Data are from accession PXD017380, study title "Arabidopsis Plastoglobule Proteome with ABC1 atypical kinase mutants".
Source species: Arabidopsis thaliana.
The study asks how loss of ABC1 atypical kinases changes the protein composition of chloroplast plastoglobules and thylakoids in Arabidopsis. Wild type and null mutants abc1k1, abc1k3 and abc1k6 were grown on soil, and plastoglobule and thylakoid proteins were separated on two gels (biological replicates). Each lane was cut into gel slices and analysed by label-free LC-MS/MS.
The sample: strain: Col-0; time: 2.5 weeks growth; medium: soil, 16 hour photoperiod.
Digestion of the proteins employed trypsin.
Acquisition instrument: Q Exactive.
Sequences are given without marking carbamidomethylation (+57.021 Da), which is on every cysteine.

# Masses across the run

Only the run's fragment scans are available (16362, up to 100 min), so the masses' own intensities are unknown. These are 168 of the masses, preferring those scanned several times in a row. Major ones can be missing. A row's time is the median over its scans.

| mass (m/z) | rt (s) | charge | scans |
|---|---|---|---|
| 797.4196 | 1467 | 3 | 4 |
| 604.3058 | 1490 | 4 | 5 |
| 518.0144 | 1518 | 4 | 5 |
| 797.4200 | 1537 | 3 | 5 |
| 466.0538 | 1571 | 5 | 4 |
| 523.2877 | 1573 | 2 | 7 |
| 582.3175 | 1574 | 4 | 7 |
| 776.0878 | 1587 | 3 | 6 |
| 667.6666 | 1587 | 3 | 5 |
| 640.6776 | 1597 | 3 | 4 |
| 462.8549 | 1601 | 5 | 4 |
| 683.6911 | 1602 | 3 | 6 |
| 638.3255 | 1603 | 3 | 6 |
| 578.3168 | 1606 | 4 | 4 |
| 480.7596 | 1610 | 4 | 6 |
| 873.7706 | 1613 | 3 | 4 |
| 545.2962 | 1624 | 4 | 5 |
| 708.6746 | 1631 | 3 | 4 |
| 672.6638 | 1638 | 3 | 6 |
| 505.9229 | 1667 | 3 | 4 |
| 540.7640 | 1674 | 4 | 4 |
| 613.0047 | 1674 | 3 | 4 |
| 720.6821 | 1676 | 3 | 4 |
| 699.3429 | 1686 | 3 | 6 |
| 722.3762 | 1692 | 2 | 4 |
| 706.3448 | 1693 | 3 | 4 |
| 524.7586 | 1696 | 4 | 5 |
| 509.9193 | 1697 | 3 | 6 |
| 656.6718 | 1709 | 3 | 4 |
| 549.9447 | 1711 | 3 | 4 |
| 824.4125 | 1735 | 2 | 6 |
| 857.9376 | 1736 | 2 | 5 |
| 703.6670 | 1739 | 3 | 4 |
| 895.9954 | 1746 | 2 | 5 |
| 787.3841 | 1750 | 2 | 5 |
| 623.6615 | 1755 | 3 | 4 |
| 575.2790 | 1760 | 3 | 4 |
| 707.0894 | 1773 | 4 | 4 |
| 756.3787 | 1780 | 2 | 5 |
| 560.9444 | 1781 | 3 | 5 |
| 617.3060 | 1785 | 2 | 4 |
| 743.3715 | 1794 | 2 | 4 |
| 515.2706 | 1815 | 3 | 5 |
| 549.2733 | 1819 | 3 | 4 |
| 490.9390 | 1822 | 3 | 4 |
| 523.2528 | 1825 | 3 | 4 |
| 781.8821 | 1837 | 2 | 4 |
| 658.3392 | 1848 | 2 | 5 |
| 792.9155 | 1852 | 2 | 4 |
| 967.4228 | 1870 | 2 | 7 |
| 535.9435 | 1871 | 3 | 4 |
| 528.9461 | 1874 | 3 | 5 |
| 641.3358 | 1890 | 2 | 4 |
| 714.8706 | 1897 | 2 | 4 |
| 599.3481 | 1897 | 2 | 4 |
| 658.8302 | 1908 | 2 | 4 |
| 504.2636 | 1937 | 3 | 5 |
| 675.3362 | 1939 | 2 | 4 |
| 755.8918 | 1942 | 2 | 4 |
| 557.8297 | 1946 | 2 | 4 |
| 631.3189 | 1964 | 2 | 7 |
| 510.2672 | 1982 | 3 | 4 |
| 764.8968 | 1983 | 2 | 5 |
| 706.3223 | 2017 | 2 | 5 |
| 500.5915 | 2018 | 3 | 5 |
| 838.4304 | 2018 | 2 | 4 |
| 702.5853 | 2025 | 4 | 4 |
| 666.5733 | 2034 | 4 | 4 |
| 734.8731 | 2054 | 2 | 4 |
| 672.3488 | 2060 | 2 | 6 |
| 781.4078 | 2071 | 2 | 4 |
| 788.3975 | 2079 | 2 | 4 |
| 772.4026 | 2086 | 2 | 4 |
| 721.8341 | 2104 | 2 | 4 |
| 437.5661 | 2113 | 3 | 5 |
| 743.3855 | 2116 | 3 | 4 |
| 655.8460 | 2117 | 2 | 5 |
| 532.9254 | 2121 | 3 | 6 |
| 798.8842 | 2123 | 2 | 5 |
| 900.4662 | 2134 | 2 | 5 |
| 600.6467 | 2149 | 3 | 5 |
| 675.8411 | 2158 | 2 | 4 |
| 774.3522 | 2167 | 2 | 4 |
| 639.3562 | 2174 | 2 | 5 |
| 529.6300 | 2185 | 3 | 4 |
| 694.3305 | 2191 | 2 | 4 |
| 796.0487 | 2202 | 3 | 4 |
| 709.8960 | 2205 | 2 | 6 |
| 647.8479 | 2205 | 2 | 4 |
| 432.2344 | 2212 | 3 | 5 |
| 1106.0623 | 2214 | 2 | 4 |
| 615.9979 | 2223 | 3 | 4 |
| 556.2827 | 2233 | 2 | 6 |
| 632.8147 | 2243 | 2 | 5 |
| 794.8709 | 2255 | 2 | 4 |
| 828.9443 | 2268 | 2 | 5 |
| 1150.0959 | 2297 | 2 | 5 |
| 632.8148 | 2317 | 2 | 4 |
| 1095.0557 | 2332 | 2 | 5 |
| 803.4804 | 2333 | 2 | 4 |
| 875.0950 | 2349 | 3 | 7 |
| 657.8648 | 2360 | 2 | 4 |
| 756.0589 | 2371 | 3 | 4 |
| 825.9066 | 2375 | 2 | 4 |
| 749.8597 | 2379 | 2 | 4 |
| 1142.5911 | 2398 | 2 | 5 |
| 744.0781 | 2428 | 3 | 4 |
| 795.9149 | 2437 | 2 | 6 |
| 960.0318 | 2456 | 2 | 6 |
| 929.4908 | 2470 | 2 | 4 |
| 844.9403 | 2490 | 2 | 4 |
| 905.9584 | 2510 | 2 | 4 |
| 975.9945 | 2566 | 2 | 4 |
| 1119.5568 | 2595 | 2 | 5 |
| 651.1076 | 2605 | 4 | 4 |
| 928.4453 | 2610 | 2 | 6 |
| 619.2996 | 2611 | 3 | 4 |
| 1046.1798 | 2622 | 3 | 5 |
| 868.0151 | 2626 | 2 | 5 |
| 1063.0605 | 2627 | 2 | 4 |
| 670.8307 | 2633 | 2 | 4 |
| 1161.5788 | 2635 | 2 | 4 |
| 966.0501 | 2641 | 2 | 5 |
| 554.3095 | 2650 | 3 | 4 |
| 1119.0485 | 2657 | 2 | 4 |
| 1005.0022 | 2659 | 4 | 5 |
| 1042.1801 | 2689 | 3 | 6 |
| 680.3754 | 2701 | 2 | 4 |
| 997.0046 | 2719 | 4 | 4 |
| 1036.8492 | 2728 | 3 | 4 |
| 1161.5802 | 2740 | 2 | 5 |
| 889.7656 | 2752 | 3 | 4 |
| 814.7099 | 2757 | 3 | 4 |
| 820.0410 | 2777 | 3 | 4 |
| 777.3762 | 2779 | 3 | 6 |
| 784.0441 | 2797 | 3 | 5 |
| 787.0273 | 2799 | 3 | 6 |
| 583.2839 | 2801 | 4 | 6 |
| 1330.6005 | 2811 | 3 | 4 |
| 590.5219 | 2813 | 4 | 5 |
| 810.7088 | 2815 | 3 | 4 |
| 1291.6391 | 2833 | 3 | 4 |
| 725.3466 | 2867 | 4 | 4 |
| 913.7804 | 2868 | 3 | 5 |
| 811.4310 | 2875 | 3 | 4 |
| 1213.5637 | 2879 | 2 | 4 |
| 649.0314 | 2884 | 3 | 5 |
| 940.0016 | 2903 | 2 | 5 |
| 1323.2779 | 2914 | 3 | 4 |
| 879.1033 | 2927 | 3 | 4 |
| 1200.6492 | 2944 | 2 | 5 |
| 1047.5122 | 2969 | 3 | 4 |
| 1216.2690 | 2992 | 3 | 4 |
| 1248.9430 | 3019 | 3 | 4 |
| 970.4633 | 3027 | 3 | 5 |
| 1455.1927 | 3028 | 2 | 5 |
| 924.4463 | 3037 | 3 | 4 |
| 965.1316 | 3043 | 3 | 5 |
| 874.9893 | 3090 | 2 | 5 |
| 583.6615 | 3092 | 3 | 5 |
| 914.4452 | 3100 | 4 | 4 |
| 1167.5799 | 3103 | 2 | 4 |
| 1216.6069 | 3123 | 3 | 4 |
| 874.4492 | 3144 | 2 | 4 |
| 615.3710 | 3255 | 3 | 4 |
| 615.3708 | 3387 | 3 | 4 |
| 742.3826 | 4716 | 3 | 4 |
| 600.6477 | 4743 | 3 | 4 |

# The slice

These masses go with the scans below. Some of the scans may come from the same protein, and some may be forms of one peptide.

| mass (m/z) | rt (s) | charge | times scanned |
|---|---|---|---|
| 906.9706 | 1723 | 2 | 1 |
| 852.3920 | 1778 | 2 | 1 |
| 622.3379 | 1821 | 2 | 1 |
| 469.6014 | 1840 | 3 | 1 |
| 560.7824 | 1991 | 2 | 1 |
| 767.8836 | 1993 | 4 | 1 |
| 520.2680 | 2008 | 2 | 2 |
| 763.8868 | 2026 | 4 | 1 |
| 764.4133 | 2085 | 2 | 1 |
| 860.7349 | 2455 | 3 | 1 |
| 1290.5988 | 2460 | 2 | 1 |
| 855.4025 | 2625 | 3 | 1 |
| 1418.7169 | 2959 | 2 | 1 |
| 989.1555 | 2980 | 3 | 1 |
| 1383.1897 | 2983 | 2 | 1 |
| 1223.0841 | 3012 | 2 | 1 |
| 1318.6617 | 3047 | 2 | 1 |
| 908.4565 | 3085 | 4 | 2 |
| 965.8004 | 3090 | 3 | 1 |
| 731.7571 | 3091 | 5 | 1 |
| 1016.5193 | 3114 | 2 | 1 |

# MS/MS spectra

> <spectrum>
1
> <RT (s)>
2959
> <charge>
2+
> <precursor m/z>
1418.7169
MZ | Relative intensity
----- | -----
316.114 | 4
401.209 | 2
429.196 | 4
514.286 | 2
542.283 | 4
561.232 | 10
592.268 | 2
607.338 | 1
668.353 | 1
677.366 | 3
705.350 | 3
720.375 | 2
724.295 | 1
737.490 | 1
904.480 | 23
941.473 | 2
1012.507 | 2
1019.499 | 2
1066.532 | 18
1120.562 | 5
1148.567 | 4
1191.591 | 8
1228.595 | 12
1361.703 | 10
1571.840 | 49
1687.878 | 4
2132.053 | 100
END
ID: AEDLLYPGGSFDPLGLATDPEAFAELK
Match confidence: 0.90
Source protein: Chlorophyll a-b binding protein 2, chloroplastic (LHCB1.1, P0CJ48) (or a close relative)
Explained peaks:
- 316.114: b3+
- 429.196: b4+
- 514.286: a5+
- 542.283: b5+
- 561.232: int PGGSFD
- 607.338: y5+
- 705.350: b6+
- 904.480: y8+
- 1019.499: y9+
- 1066.532: y21++
- 1120.562: y10+
- 1191.591: y11+
- 1361.703: y13+
- 1571.840: y15+
- 2132.053: y21+

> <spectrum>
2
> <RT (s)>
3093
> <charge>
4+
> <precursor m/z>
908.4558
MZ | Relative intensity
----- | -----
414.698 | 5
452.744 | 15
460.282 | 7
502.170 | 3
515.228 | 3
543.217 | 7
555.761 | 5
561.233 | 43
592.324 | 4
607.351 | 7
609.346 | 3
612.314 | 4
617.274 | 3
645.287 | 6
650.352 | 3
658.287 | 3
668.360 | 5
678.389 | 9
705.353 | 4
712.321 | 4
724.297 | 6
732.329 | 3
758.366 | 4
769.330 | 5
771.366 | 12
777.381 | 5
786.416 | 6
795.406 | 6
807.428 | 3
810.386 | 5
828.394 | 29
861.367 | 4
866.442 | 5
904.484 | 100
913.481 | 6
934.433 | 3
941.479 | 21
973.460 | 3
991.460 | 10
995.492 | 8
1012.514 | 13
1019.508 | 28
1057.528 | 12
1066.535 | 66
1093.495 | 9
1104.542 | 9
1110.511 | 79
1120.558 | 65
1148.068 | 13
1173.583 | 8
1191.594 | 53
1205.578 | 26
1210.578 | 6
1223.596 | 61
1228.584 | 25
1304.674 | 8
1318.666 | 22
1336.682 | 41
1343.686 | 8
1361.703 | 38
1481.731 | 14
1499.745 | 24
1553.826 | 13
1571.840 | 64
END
Compared with scan 1, this peptide measures about 794.37 Da heavier. Recurring here: that scan's y5+, y8+, y9+, y10+, y11+, y13+, y15+ and y21++. Shifted by that mass: that scan's b3+ to 1110.511 (b12+ here), b4+ to 1223.596 (b13+ here), b5+ to 1336.682 (b14+ here), b6+ to 1499.745 (b15+ here).
ID: VAGNGPLGEAEDLLYPGGSFDPLGLATDPEAFAELK
Match confidence: 0.99
Source protein: Chlorophyll a-b binding protein 2, chloroplastic (LHCB1.1, P0CJ48) (or a close relative)
Explained peaks:
- 452.744: y8++
- 460.282: y4+
- 561.233: int PGGSFD
- 607.351: y5+
- 645.287: int PEAFAE
- 678.389: y6+
- 786.416: y15++
- 795.406: b9+
- 807.428: y7+
- 866.442: b10+
- 904.484: y8+
- 995.492: b11+
- 1019.508: y9+
- 1057.528: y21-H2O++
- 1066.535: y21++
- 1093.495: b12-NH3+
- 1110.511: b12+
- 1120.558: y10+
- 1148.068: y22++
- 1173.583: y11-H2O+
- 1191.594: y11+
- 1205.578: b13-H2O+
- 1223.596: b13+
- 1304.674: y12+
- 1318.666: y25++
- 1336.682: b14+
- 1343.686: y13-H2O+
- 1361.703: y13+
- 1481.731: b15-H2O+
- 1499.745: b15+
- 1553.826: y15-H2O+
- 1571.840: y15+

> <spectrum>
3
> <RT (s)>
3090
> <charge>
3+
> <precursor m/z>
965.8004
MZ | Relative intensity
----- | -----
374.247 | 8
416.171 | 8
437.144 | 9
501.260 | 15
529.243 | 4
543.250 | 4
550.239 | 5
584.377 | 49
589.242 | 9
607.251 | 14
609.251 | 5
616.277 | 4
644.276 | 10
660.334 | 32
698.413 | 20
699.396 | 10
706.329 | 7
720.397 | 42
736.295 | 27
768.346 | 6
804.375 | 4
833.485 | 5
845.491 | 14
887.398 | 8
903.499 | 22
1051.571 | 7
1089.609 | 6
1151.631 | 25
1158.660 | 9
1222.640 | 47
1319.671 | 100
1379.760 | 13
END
ID: unknown

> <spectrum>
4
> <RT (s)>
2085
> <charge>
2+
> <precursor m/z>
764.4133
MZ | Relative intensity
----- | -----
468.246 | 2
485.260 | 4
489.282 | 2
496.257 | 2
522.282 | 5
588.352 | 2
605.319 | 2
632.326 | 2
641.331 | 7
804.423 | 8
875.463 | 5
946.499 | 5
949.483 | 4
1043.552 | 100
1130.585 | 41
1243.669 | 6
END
ID: AVNLSPAASEVLGSGR
Match confidence: 0.99
Source protein: Chlorophyll a-b binding protein 2, chloroplastic (LHCB1.1, P0CJ48)
Explained peaks:
- 468.246: b5-NH3+
- 489.282: y5+
- 522.282: y11++
- 588.352: y6+
- 804.423: y8+
- 875.463: y9+
- 946.499: y10+
- 1043.552: y11+
- 1130.585: y12+
- 1243.669: y13+

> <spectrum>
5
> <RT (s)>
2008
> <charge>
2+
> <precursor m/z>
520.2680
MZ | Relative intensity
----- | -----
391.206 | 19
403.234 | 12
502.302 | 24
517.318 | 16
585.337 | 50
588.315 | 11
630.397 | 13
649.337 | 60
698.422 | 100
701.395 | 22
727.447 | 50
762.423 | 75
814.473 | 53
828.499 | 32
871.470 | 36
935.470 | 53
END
ID: NYLM(ox)VDIR
Match confidence: 0.99
Source protein: Calcium sensing receptor, chloroplastic (CAS, Q9FN48)
Explained peaks:
- 403.234: y3+
- 502.302: y4+
- 585.337: y5-CH4SO+
- 649.337: y5+
- 698.422: y6-CH4SO+
- 762.423: y6+

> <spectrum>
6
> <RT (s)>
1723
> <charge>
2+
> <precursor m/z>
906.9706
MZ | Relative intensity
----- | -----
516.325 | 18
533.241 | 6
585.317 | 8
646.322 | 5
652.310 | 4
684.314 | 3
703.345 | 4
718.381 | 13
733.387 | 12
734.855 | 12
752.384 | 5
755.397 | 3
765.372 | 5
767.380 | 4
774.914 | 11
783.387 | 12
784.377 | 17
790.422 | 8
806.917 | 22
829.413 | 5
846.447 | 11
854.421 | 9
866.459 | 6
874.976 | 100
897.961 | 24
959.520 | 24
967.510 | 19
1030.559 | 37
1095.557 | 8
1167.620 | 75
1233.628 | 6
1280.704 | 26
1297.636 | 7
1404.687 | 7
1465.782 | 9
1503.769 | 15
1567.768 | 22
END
ID: TVM(ox)GQIHAIQSDGNVVK
Match confidence: 0.99
Source protein: Uncharacterized protein At5g50100, chloroplastic (At5g50100, Q8W485)
Explained peaks:
- 516.325: y5+
- 533.241: b5+
- 646.322: b6+
- 718.381: y7+
- 733.387: y14++
- 734.855: b14++
- 755.397: a7+
- 765.372: b7-H2O+
- 774.914: y15-CH4SO++
- 783.387: b7+
- 784.377: b15++
- 790.422: b8-CH4SO+
- 806.917: y15++
- 829.413: y8-NH3+
- 846.447: y8+
- 854.421: b8+
- 874.976: precursor-CH4SO++
- 897.961: precursor-H2O++
- 959.520: y9+
- 967.510: b9+
- 1030.559: y10+
- 1095.557: b10+
- 1167.620: y11+
- 1233.628: b12-CH4SO+
- 1280.704: y12+
- 1297.636: b12+
- 1465.782: y14+
- 1503.769: b15-CH4SO+
- 1567.768: b15+

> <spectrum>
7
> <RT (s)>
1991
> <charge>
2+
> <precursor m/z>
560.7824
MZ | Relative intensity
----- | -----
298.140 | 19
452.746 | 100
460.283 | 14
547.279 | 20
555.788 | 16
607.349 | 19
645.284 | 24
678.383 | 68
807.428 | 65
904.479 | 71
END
Compared with scan 2, the neutral mass is about 2510.24 Da lighter. Recurring here: scan 2's y4+, y5+, y6+, y7+, y8+ and y8++.
ID: TDPEAFAELK
Match confidence: 0.99
Source protein: Chlorophyll a-b binding protein 2, chloroplastic (LHCB1.1, P0CJ48) (or a close relative)
Explained peaks:
- 298.140: int PEA
- 452.746: y8++
- 460.283: y4+
- 607.349: y5+
- 678.383: y6+
- 807.428: y7+
- 904.479: y8+

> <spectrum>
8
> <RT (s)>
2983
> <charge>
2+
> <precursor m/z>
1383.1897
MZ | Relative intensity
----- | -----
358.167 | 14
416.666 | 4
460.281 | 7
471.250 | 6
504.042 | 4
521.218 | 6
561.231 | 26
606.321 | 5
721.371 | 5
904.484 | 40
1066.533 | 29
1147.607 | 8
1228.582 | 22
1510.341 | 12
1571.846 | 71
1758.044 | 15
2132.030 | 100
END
Against scan 1, the neutral mass is about 71.05 Da lighter. Recurring here: that scan's y8+, y15+ and y21++.
ID: EDLLYPGGSFDPLGLATDPEAFAELK
Match confidence: 0.60
Source protein: Chlorophyll a-b binding protein 2, chloroplastic (LHCB1.1, P0CJ48) (or a close relative), if the peptide is right
Explained peaks:
- 358.167: b3+
- 460.281: y4+
- 471.250: b4+
- 904.484: y8+
- 1066.533: y21++
- 1571.846: y15+

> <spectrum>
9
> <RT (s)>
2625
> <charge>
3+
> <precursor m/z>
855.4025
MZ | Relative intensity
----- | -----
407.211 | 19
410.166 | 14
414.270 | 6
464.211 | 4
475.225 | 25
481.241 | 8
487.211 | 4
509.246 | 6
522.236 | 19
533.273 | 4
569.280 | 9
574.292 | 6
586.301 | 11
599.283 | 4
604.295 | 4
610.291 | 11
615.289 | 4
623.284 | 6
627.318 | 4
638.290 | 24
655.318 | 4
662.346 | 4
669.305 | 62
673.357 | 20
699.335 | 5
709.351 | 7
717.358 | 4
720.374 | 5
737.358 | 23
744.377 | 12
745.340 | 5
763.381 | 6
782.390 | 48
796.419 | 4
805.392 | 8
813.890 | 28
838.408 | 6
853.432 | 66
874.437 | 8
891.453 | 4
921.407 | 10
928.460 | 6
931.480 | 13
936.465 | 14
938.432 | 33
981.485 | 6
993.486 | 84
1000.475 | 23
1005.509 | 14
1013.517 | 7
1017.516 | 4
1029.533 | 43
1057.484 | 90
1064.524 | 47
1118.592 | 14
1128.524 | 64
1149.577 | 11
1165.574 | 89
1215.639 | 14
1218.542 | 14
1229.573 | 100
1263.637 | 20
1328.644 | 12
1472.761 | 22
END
ID: DIVM(ox)YVNSPGGSVTAGM(ox)AIFDTMR
Match confidence: 0.99
Source protein: ATP-dependent Clp protease proteolytic subunit 5, chloroplastic (CLPP5, Q9S834)
Explained peaks:
- 407.211: y3+
- 475.225: b4+
- 509.246: int VM(ox)YV
- 522.236: y4+
- 574.292: b5-CH4SO+
- 610.291: a5+
- 615.289: y11++
- 638.290: b5+
- 669.305: y5+
- 673.357: b6-CH4SO+
- 699.335: y13-H2O++
- 737.358: b6+
- 782.390: y6+
- 813.890: y16++
- 853.432: y7+
- 874.437: b8-CH4SO+
- 921.407: b8-NH3+
- 936.465: y8-CH4SO+
- 938.432: b8+
- 993.486: y9-CH4SO+
- 1000.475: y8+
- 1057.484: y9+
- 1064.524: y10-CH4SO+
- 1128.524: y10+
- 1165.574: y11-CH4SO+
- 1218.542: b12-H2O+
- 1229.573: y11+
- 1328.644: y12+

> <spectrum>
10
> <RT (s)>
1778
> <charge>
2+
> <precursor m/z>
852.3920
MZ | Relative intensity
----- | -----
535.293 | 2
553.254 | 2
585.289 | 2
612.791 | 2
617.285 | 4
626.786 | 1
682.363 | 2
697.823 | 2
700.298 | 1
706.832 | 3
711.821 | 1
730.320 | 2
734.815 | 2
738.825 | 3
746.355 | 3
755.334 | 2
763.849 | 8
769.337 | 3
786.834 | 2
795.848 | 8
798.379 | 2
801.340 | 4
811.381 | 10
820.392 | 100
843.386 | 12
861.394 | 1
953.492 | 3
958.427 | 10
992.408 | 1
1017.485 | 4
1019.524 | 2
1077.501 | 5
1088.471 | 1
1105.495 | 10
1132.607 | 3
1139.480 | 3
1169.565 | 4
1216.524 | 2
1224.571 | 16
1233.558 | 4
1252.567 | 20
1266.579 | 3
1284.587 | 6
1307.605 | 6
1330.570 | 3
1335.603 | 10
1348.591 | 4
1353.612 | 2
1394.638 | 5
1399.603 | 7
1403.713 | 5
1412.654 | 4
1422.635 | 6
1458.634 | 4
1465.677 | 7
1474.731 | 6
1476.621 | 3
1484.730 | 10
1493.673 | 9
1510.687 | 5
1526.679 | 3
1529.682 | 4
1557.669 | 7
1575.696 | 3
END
ID: INQDTDRDFFM(ox)SAK
Match confidence: 0.99
Source protein: ATP-dependent Clp protease proteolytic subunit 5, chloroplastic (CLPP5, Q9S834)
Explained peaks:
- 535.293: y5-CH4SO+
- 553.254: b9++
- 585.289: y10-CH4SO++
- 617.285: y10++
- 626.786: b10++
- 682.363: y6-CH4SO+
- 700.298: b11++
- 706.832: y12-CH4SO++
- 730.320: y12-NH3++
- 734.815: b12-H2O++
- 738.825: y12++
- 746.355: y6+
- 763.849: y13-CH4SO++
- 786.834: y13-H2O++
- 795.848: y13++
- 820.392: precursor-CH4SO++
- 843.386: b7+
- 861.394: y7+
- 953.492: y8-CH4SO+
- 958.427: b8+
- 1017.485: y8+
- 1077.501: a9+
- 1088.471: b9-NH3+
- 1105.495: b9+
- 1169.565: y10-CH4SO+
- 1216.524: y10-NH3+
- 1224.571: a10+
- 1233.558: y10+
- 1252.567: b10+
- 1284.587: y11-CH4SO+
- 1330.570: y11-H2O+
- 1335.603: b11-CH4SO+
- 1348.591: y11+
- 1399.603: b11+
- 1412.654: y12-CH4SO+
- 1422.635: b12-CH4SO+
- 1458.634: y12-H2O+
- 1493.673: b13-CH4SO+
- 1529.682: a13+
- 1557.669: b13+

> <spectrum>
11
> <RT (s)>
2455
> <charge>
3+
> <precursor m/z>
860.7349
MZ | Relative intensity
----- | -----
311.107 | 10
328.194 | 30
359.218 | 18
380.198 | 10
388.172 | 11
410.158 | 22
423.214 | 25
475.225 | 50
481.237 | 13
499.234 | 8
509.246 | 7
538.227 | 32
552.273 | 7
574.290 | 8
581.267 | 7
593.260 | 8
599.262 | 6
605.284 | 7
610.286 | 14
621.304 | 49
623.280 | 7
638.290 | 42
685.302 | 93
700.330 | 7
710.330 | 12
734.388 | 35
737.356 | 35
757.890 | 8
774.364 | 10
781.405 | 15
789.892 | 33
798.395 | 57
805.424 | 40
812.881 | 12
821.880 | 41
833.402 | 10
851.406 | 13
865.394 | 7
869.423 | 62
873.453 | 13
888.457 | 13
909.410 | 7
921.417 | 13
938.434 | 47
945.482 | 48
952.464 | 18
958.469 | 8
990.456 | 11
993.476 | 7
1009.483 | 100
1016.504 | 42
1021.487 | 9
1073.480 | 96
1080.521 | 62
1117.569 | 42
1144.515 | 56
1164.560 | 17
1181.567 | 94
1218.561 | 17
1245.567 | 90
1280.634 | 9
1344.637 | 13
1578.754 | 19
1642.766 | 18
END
ID: DIVM(ox)YVNSPGGSVTAGM(diox)AIFDTMR
Match confidence: 0.25
Not ruled out: DIVM(ox)YVNSPGGSVTAGMAIFDTM(diox)R (0.10)
Localization is not certain.
Source protein: ATP-dependent Clp protease proteolytic subunit 5, chloroplastic (CLPP5, Q9S834), if the peptide is right
Explained peaks (first sequence):
- 475.225: b4+
- 509.246: int VM(ox)YV
- 574.290: b5-CH4SO+
- 623.280: y11++
- 638.290: b5+
- 737.356: b6+
- 812.881: y16-H2O++
- 821.880: y16++
- 851.406: b7+
- 865.394: y17++
- 921.417: b8-NH3+
- 938.434: b8+
- 1073.480: y9+
- 1144.515: y10+
- 1218.561: b12-H2O+
- 1245.567: y11+
- 1344.637: y12+
- 1642.766: y16+

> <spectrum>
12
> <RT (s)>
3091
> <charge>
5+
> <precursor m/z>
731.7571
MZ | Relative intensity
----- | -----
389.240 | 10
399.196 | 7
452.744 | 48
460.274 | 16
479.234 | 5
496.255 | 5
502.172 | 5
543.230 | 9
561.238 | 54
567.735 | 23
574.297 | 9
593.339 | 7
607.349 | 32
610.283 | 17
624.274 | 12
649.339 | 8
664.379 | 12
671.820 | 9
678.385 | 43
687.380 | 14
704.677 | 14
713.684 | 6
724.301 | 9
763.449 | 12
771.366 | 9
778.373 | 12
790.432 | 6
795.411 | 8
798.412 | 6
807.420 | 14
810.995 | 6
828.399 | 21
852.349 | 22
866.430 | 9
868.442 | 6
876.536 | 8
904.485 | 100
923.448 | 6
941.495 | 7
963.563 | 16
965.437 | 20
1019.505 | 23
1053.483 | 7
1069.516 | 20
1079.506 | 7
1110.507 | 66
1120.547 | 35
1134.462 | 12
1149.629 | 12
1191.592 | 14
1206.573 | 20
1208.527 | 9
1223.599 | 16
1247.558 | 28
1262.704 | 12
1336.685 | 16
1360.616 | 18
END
ID: VAGNGPLGEAEDLLYPGGSFDPLGLATDPEAFAELK plus an aluminium ion in place of three protons (+23.958 Da), site not determined
Match confidence: 0.40
Source protein: Chlorophyll a-b binding protein 2, chloroplastic (LHCB1.1, P0CJ48) (or a close relative), if the peptide is right
Explained peaks:
- 389.240: y3+
- 399.196: b5+
- 452.744: y8++
- 460.274: y4+
- 479.234: b6-NH3+
- 496.255: b6+
- 607.349: y5+
- 649.339: b8-NH3+
- 678.385: y6+
- 778.373: b9-NH3+
- 795.411: b9+
- 807.420: y7+
- 866.430: b10+
- 904.485: y8+
- 1019.505: y9+
- 1120.547: y10+
- 1134.462: b12+
- 1191.592: y11+
- 1247.558: b13+
- 1360.616: b14+

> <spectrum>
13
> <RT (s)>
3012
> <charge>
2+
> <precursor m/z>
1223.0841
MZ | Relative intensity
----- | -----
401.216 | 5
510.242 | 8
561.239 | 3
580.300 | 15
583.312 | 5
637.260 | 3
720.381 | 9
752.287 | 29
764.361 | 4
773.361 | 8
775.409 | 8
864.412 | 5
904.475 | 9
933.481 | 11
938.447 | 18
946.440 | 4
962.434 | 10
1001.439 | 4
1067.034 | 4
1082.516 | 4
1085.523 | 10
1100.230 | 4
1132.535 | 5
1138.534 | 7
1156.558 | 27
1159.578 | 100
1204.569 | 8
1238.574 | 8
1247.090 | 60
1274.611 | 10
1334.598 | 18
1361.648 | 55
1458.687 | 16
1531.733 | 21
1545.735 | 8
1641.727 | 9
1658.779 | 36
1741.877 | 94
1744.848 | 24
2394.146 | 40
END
ID: unknown

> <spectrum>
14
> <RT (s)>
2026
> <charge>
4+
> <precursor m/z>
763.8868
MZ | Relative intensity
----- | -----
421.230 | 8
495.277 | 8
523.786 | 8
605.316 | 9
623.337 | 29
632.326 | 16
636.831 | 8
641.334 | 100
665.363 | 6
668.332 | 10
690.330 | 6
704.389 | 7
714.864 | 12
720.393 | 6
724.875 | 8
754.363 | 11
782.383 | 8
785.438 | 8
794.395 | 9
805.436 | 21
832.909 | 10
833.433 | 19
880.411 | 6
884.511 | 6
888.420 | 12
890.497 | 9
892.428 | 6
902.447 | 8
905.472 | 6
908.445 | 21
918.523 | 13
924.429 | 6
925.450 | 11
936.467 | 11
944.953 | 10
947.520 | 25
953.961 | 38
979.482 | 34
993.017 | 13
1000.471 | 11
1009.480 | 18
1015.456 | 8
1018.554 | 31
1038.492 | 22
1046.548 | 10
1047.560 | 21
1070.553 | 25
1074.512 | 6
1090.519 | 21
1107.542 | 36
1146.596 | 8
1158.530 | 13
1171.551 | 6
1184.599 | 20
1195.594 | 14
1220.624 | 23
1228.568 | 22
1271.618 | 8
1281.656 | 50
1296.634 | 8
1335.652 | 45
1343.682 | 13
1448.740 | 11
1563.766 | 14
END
ID: IMIHQPLGGAQGGQTDIDIQANEMLHHK
Match confidence: 0.99
Source protein: ATP-dependent Clp protease proteolytic subunit 5, chloroplastic (CLPP5, Q9S834)
Explained peaks:
- 421.230: y3+
- 495.277: b4+
- 605.316: b5-H2O+
- 623.337: b5+
- 665.363: y5+
- 668.332: y11++
- 720.393: b6+
- 724.875: y12++
- 782.383: y13++
- 794.395: y6+
- 832.909: y14++
- 888.420: y15-NH3++
- 890.497: b8+
- 908.445: y7+
- 925.450: y16++
- 944.953: y17-H2O++
- 947.520: b9+
- 953.961: y17++
- 979.482: y8+
- 1009.480: y18-NH3++
- 1018.554: b10+
- 1090.519: y9-NH3+
- 1107.542: y9+
- 1220.624: y10+
- 1335.652: y11+
- 1448.740: y12+
- 1563.766: y13+

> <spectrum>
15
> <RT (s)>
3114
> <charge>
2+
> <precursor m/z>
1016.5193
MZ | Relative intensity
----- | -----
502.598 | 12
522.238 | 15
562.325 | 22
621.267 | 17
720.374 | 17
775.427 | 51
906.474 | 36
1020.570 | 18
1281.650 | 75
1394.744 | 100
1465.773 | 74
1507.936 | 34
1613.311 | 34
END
ID: GFTNFALDFLMGGVSAAVSK
Match confidence: 0.90
Source protein: ADP,ATP carrier protein 1, mitochondrial (AAC1, P31167)
Explained peaks:
- 562.325: y6+
- 621.267: b6-NH3+
- 775.427: y9+
- 906.474: y10+
- 1281.650: y13+
- 1394.744: y14+
- 1465.773: y15+

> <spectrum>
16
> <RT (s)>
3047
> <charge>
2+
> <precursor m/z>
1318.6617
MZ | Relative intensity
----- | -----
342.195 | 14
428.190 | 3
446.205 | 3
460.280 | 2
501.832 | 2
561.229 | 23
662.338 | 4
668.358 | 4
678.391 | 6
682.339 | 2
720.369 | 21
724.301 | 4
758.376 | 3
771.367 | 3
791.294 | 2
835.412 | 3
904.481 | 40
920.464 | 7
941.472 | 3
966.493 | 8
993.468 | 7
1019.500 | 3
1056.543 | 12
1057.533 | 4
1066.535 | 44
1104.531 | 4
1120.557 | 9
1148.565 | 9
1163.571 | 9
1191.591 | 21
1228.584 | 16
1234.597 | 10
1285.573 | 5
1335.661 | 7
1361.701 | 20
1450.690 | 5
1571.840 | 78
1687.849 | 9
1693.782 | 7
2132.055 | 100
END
Compared with scan 1, this peptide measures about 200.11 Da lighter. The peaks in common include that scan's y8+, y9+, y10+, y11+, y13+, y15+, y21+ and y21++.
ID: DLLYPGGSFDPLGLATDPEAFAELK
Match confidence: 0.90
Source protein: Chlorophyll a-b binding protein 2, chloroplastic (LHCB1.1, P0CJ48) (or a close relative)
Explained peaks:
- 446.205: int PGGSF
- 460.280: y4+
- 561.229: int PGGSFD
- 678.391: y6+
- 904.481: y8+
- 1019.500: y9+
- 1057.533: y21-H2O++
- 1066.535: y21++
- 1120.557: y10+
- 1191.591: y11+
- 1361.701: y13+
- 1571.840: y15+
- 2132.055: y21+

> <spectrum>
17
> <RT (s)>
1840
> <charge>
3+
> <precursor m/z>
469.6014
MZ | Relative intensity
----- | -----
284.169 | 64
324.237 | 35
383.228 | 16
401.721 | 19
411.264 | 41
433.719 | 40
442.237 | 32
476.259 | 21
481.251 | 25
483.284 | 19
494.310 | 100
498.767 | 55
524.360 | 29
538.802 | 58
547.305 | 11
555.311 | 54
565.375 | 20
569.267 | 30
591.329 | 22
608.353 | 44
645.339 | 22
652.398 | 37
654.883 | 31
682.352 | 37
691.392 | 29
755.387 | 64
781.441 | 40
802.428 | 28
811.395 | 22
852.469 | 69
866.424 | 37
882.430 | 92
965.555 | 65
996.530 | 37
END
ID: SPLLLQM(ox)NPIHK
Match confidence: 0.99
Source protein: Glutathione S-transferase U19 (GSTU19, Q9ZRW8) (or a close relative)
Explained peaks:
- 284.169: y2+
- 411.264: b4+
- 433.719: y7-NH3++
- 494.310: y4+
- 498.767: y8++
- 555.311: y9++
- 565.375: int PLLLQ
- 591.329: y5-NH3+
- 608.353: y5+
- 652.398: b6+
- 691.392: y6-CH4SO+
- 755.387: y6+
- 866.424: y7-NH3+
- 996.530: y8+

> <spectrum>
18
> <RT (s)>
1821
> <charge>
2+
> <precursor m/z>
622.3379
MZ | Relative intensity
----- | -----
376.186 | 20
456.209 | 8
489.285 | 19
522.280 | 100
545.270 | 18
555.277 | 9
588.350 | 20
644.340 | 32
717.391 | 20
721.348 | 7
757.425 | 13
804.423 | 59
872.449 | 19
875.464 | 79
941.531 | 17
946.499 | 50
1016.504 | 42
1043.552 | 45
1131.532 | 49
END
Against scan 4, the neutral mass is about 284.15 Da lighter. Recurring here: that scan's y5+, y6+, y8+, y9+, y10+, y11+ and y11++.
ID: LSPAASEVLGSGR
Match confidence: 0.99
Source protein: Chlorophyll a-b binding protein 2, chloroplastic (LHCB1.1, P0CJ48) (or a close relative)
Explained peaks:
- 456.209: int PAASE
- 489.285: y5+
- 522.280: y11++
- 555.277: int PAASEV
- 588.350: y6+
- 717.391: y7+
- 804.423: y8+
- 875.464: y9+
- 946.499: y10+
- 1043.552: y11+
Further peaks fit a co-eluting peptide: IDGSDIVSEGPR, charge 2, m/z 622.81; its peaks: y5+ 545.270, y6+ 644.340, y7+ 757.425, y8+ 872.449, y10+ 1016.504, y11+ 1131.532

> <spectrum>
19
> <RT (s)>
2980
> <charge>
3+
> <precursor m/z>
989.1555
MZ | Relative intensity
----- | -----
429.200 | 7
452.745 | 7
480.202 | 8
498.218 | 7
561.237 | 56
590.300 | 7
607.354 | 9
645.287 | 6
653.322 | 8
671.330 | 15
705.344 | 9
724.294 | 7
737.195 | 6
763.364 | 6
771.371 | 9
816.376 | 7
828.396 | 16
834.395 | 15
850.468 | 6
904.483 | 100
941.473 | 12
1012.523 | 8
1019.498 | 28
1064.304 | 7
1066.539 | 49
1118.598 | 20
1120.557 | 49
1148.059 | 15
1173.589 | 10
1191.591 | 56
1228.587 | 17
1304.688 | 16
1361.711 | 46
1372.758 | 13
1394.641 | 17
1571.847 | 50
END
Relative to scan 1, the neutral mass is about 129.03 Da heavier. Recurring here: that scan's y8+, y9+, y10+, y11+, y13+, y15+ and y21++. Shifted by that mass: that scan's b6+ to 834.395 (b7+ here).
ID: EAEDLLYPGGSFDPLGLATDPEAFAELK
Match confidence: 0.90
Source protein: Chlorophyll a-b binding protein 2, chloroplastic (LHCB1.1, P0CJ48) (or a close relative)
Explained peaks:
- 429.200: int AEDL
- 452.745: y8++
- 561.237: int PGGSFD
- 607.354: y5+
- 653.322: b6-H2O+
- 671.330: b6+
- 816.376: b7-H2O+
- 834.395: b7+
- 904.483: y8+
- 1019.498: y9+
- 1066.539: y21++
- 1120.557: y10+
- 1148.059: y22++
- 1173.589: y11-H2O+
- 1191.591: y11+
- 1304.688: y12+
- 1361.711: y13+
- 1394.641: b13+
- 1571.847: y15+

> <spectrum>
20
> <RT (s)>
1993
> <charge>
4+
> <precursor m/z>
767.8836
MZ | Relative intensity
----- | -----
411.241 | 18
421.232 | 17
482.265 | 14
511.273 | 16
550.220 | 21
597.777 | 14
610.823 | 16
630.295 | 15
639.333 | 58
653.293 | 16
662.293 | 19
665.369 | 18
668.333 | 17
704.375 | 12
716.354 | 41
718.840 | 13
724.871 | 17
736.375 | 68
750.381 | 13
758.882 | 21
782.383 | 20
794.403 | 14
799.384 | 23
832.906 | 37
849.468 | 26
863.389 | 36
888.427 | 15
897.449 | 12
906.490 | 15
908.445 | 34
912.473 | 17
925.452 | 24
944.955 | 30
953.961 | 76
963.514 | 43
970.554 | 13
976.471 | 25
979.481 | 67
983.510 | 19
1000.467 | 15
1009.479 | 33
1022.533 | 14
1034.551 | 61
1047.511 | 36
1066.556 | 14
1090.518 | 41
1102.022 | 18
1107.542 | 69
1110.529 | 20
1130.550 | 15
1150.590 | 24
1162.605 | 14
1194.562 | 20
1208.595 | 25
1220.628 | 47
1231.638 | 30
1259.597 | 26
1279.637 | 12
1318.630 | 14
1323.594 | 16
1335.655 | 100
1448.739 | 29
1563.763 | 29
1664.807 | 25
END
Against scan 14, this peptide measures about 15.99 Da heavier. Shared peaks include that scan's y11++, y12+, y12++, y13+, y13++, y14++, y16++ and y17++. Shifted by that mass: scan 14's b4+ to 511.273, b5+ to 639.333, b6+ to 736.375, b8+ to 906.490, b9+ to 963.514.
ID: IM(ox)IHQPLGGAQGGQTDIDIQANEMLHHK
Match confidence: 0.99
Source protein: ATP-dependent Clp protease proteolytic subunit 5, chloroplastic (CLPP5, Q9S834)
Explained peaks:
- 421.232: y3+
- 482.265: b9++
- 511.273: b4+
- 610.823: y10++
- 639.333: b5+
- 668.333: y11++
- 716.354: y12-NH3++
- 724.871: y12++
- 736.375: b6+
- 782.383: y13++
- 794.403: y6+
- 832.906: y14++
- 849.468: b7+
- 888.427: y15-NH3++
- 906.490: b8+
- 908.445: y7+
- 925.452: y16++
- 944.955: y17-H2O++
- 953.961: y17++
- 963.514: b9+
- 970.554: b10-CH4SO+
- 979.481: y8+
- 1009.479: y18-NH3++
- 1034.551: b10+
- 1090.518: y9-NH3+
- 1102.022: y21-NH3++
- 1107.542: y9+
- 1110.529: y21++
- 1162.605: b11+
- 1220.628: y10+
- 1279.637: y24++
- 1318.630: y11-NH3+
- 1335.655: y11+
- 1448.739: y12+
- 1563.763: y13+
- 1664.807: y14+

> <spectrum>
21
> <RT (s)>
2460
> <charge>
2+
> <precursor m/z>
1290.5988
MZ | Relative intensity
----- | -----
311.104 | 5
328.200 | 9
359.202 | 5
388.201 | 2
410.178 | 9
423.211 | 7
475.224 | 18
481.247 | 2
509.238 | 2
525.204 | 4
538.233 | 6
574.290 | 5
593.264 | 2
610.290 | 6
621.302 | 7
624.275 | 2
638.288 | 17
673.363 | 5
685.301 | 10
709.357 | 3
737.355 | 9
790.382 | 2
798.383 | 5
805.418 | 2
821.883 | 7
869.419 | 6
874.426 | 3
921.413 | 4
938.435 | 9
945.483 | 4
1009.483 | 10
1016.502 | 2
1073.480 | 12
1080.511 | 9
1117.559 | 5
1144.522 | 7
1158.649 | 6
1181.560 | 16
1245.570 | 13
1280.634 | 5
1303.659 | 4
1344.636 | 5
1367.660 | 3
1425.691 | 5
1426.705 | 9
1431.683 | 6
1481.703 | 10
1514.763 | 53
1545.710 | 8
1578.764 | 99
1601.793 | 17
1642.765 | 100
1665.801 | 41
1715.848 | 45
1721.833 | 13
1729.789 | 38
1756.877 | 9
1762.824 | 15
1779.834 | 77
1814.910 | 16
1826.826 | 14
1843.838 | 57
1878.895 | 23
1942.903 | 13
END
ID: DIVM(ox)YVNSPGGSVTAGM(diox)AIFDTMR
Match confidence: 0.30
Not ruled out: DIVM(ox)YVNSPGGSVTAGMAIFDTM(diox)R (0.10)
Localization is not certain.
Source protein: ATP-dependent Clp protease proteolytic subunit 5, chloroplastic (CLPP5, Q9S834), if the peptide is right
Explained peaks (first sequence):
- 410.178: int VM(ox)Y
- 475.224: b4+
- 574.290: b5-CH4SO+
- 610.290: a5+
- 638.288: b5+
- 673.363: b6-CH4SO+
- 709.357: a6+
- 737.355: b6+
- 821.883: y16++
- 921.413: b8-NH3+
- 938.435: b8+
- 1073.480: y9+
- 1144.522: y10+
- 1245.570: y11+
- 1344.636: y12+
- 1431.683: y13+
- 1545.710: y15+
- 1642.765: y16+
- 1729.789: y17+
- 1826.826: y18-NH3+
- 1843.838: y18+
- 1942.903: y19+

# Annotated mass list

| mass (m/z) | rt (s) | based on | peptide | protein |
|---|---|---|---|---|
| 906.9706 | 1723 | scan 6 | TVM(ox)GQIHAIQSDGNVVK | At5g50100 |
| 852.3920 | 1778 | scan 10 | INQDTDRDFFM(ox)SAK | CLPP5 |
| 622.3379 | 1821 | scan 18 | LSPAASEVLGSGR | LHCB1.1 (or a close relative) |
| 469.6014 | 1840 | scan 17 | SPLLLQM(ox)NPIHK | GSTU19 (or a close relative) |
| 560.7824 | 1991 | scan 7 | TDPEAFAELK | LHCB1.1 (or a close relative) |
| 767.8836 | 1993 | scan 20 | IM(ox)IHQPLGGAQGGQTDIDIQANEMLHHK | CLPP5 |
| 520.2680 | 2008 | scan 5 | NYLM(ox)VDIR | CAS |
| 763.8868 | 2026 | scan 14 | IMIHQPLGGAQGGQTDIDIQANEMLHHK | CLPP5 |
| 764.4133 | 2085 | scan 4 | AVNLSPAASEVLGSGR | LHCB1.1 |
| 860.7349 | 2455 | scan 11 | DIVM(ox)YVNSPGGSVTAGM(diox)AIFDTMR (only a guess) | CLPP5, if the peptide is right |
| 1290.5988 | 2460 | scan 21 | DIVM(ox)YVNSPGGSVTAGM(diox)AIFDTMR (only a guess) | CLPP5, if the peptide is right |
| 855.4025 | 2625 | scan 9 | DIVM(ox)YVNSPGGSVTAGM(ox)AIFDTMR | CLPP5 |
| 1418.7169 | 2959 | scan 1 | AEDLLYPGGSFDPLGLATDPEAFAELK | LHCB1.1 (or a close relative) |
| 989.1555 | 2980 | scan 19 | EAEDLLYPGGSFDPLGLATDPEAFAELK | LHCB1.1 (or a close relative) |
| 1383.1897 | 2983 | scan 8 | EDLLYPGGSFDPLGLATDPEAFAELK (uncertain) | LHCB1.1 (or a close relative), if the peptide is right |
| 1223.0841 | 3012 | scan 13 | unknown | - |
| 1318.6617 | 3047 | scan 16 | DLLYPGGSFDPLGLATDPEAFAELK | LHCB1.1 (or a close relative) |
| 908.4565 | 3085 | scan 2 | VAGNGPLGEAEDLLYPGGSFDPLGLATDPEAFAELK | LHCB1.1 (or a close relative) |
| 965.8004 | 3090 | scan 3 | unknown | - |
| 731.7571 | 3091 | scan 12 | VAGNGPLGEAEDLLYPGGSFDPLGLATDPEAFAELK with an aluminium ion in place of three protons (+23.958 Da) (unlocalised) (only a guess) | LHCB1.1 (or a close relative), if the peptide is right |
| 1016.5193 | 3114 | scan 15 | GFTNFALDFLMGGVSAAVSK | AAC1 |

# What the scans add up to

- Scans 1, 2, 4, 7, 16, 18 and 19: 7 peptides of Chlorophyll a-b binding protein 2, chloroplastic (LHCB1.1, P0CJ48). These scans cover residues 17-32 and 177-212 of its 267 residues. 6 of the peptides could also come from a close relative. Scans 8 and 12 may belong here too.
- Scans 9, 10, 14 and 20: 3 peptides of ATP-dependent Clp protease proteolytic subunit 5, chloroplastic (CLPP5, Q9S834). These scans cover residues 154-177, 215-242 and 260-273 of its 298 residues. Scans 11 and 21 may belong here too.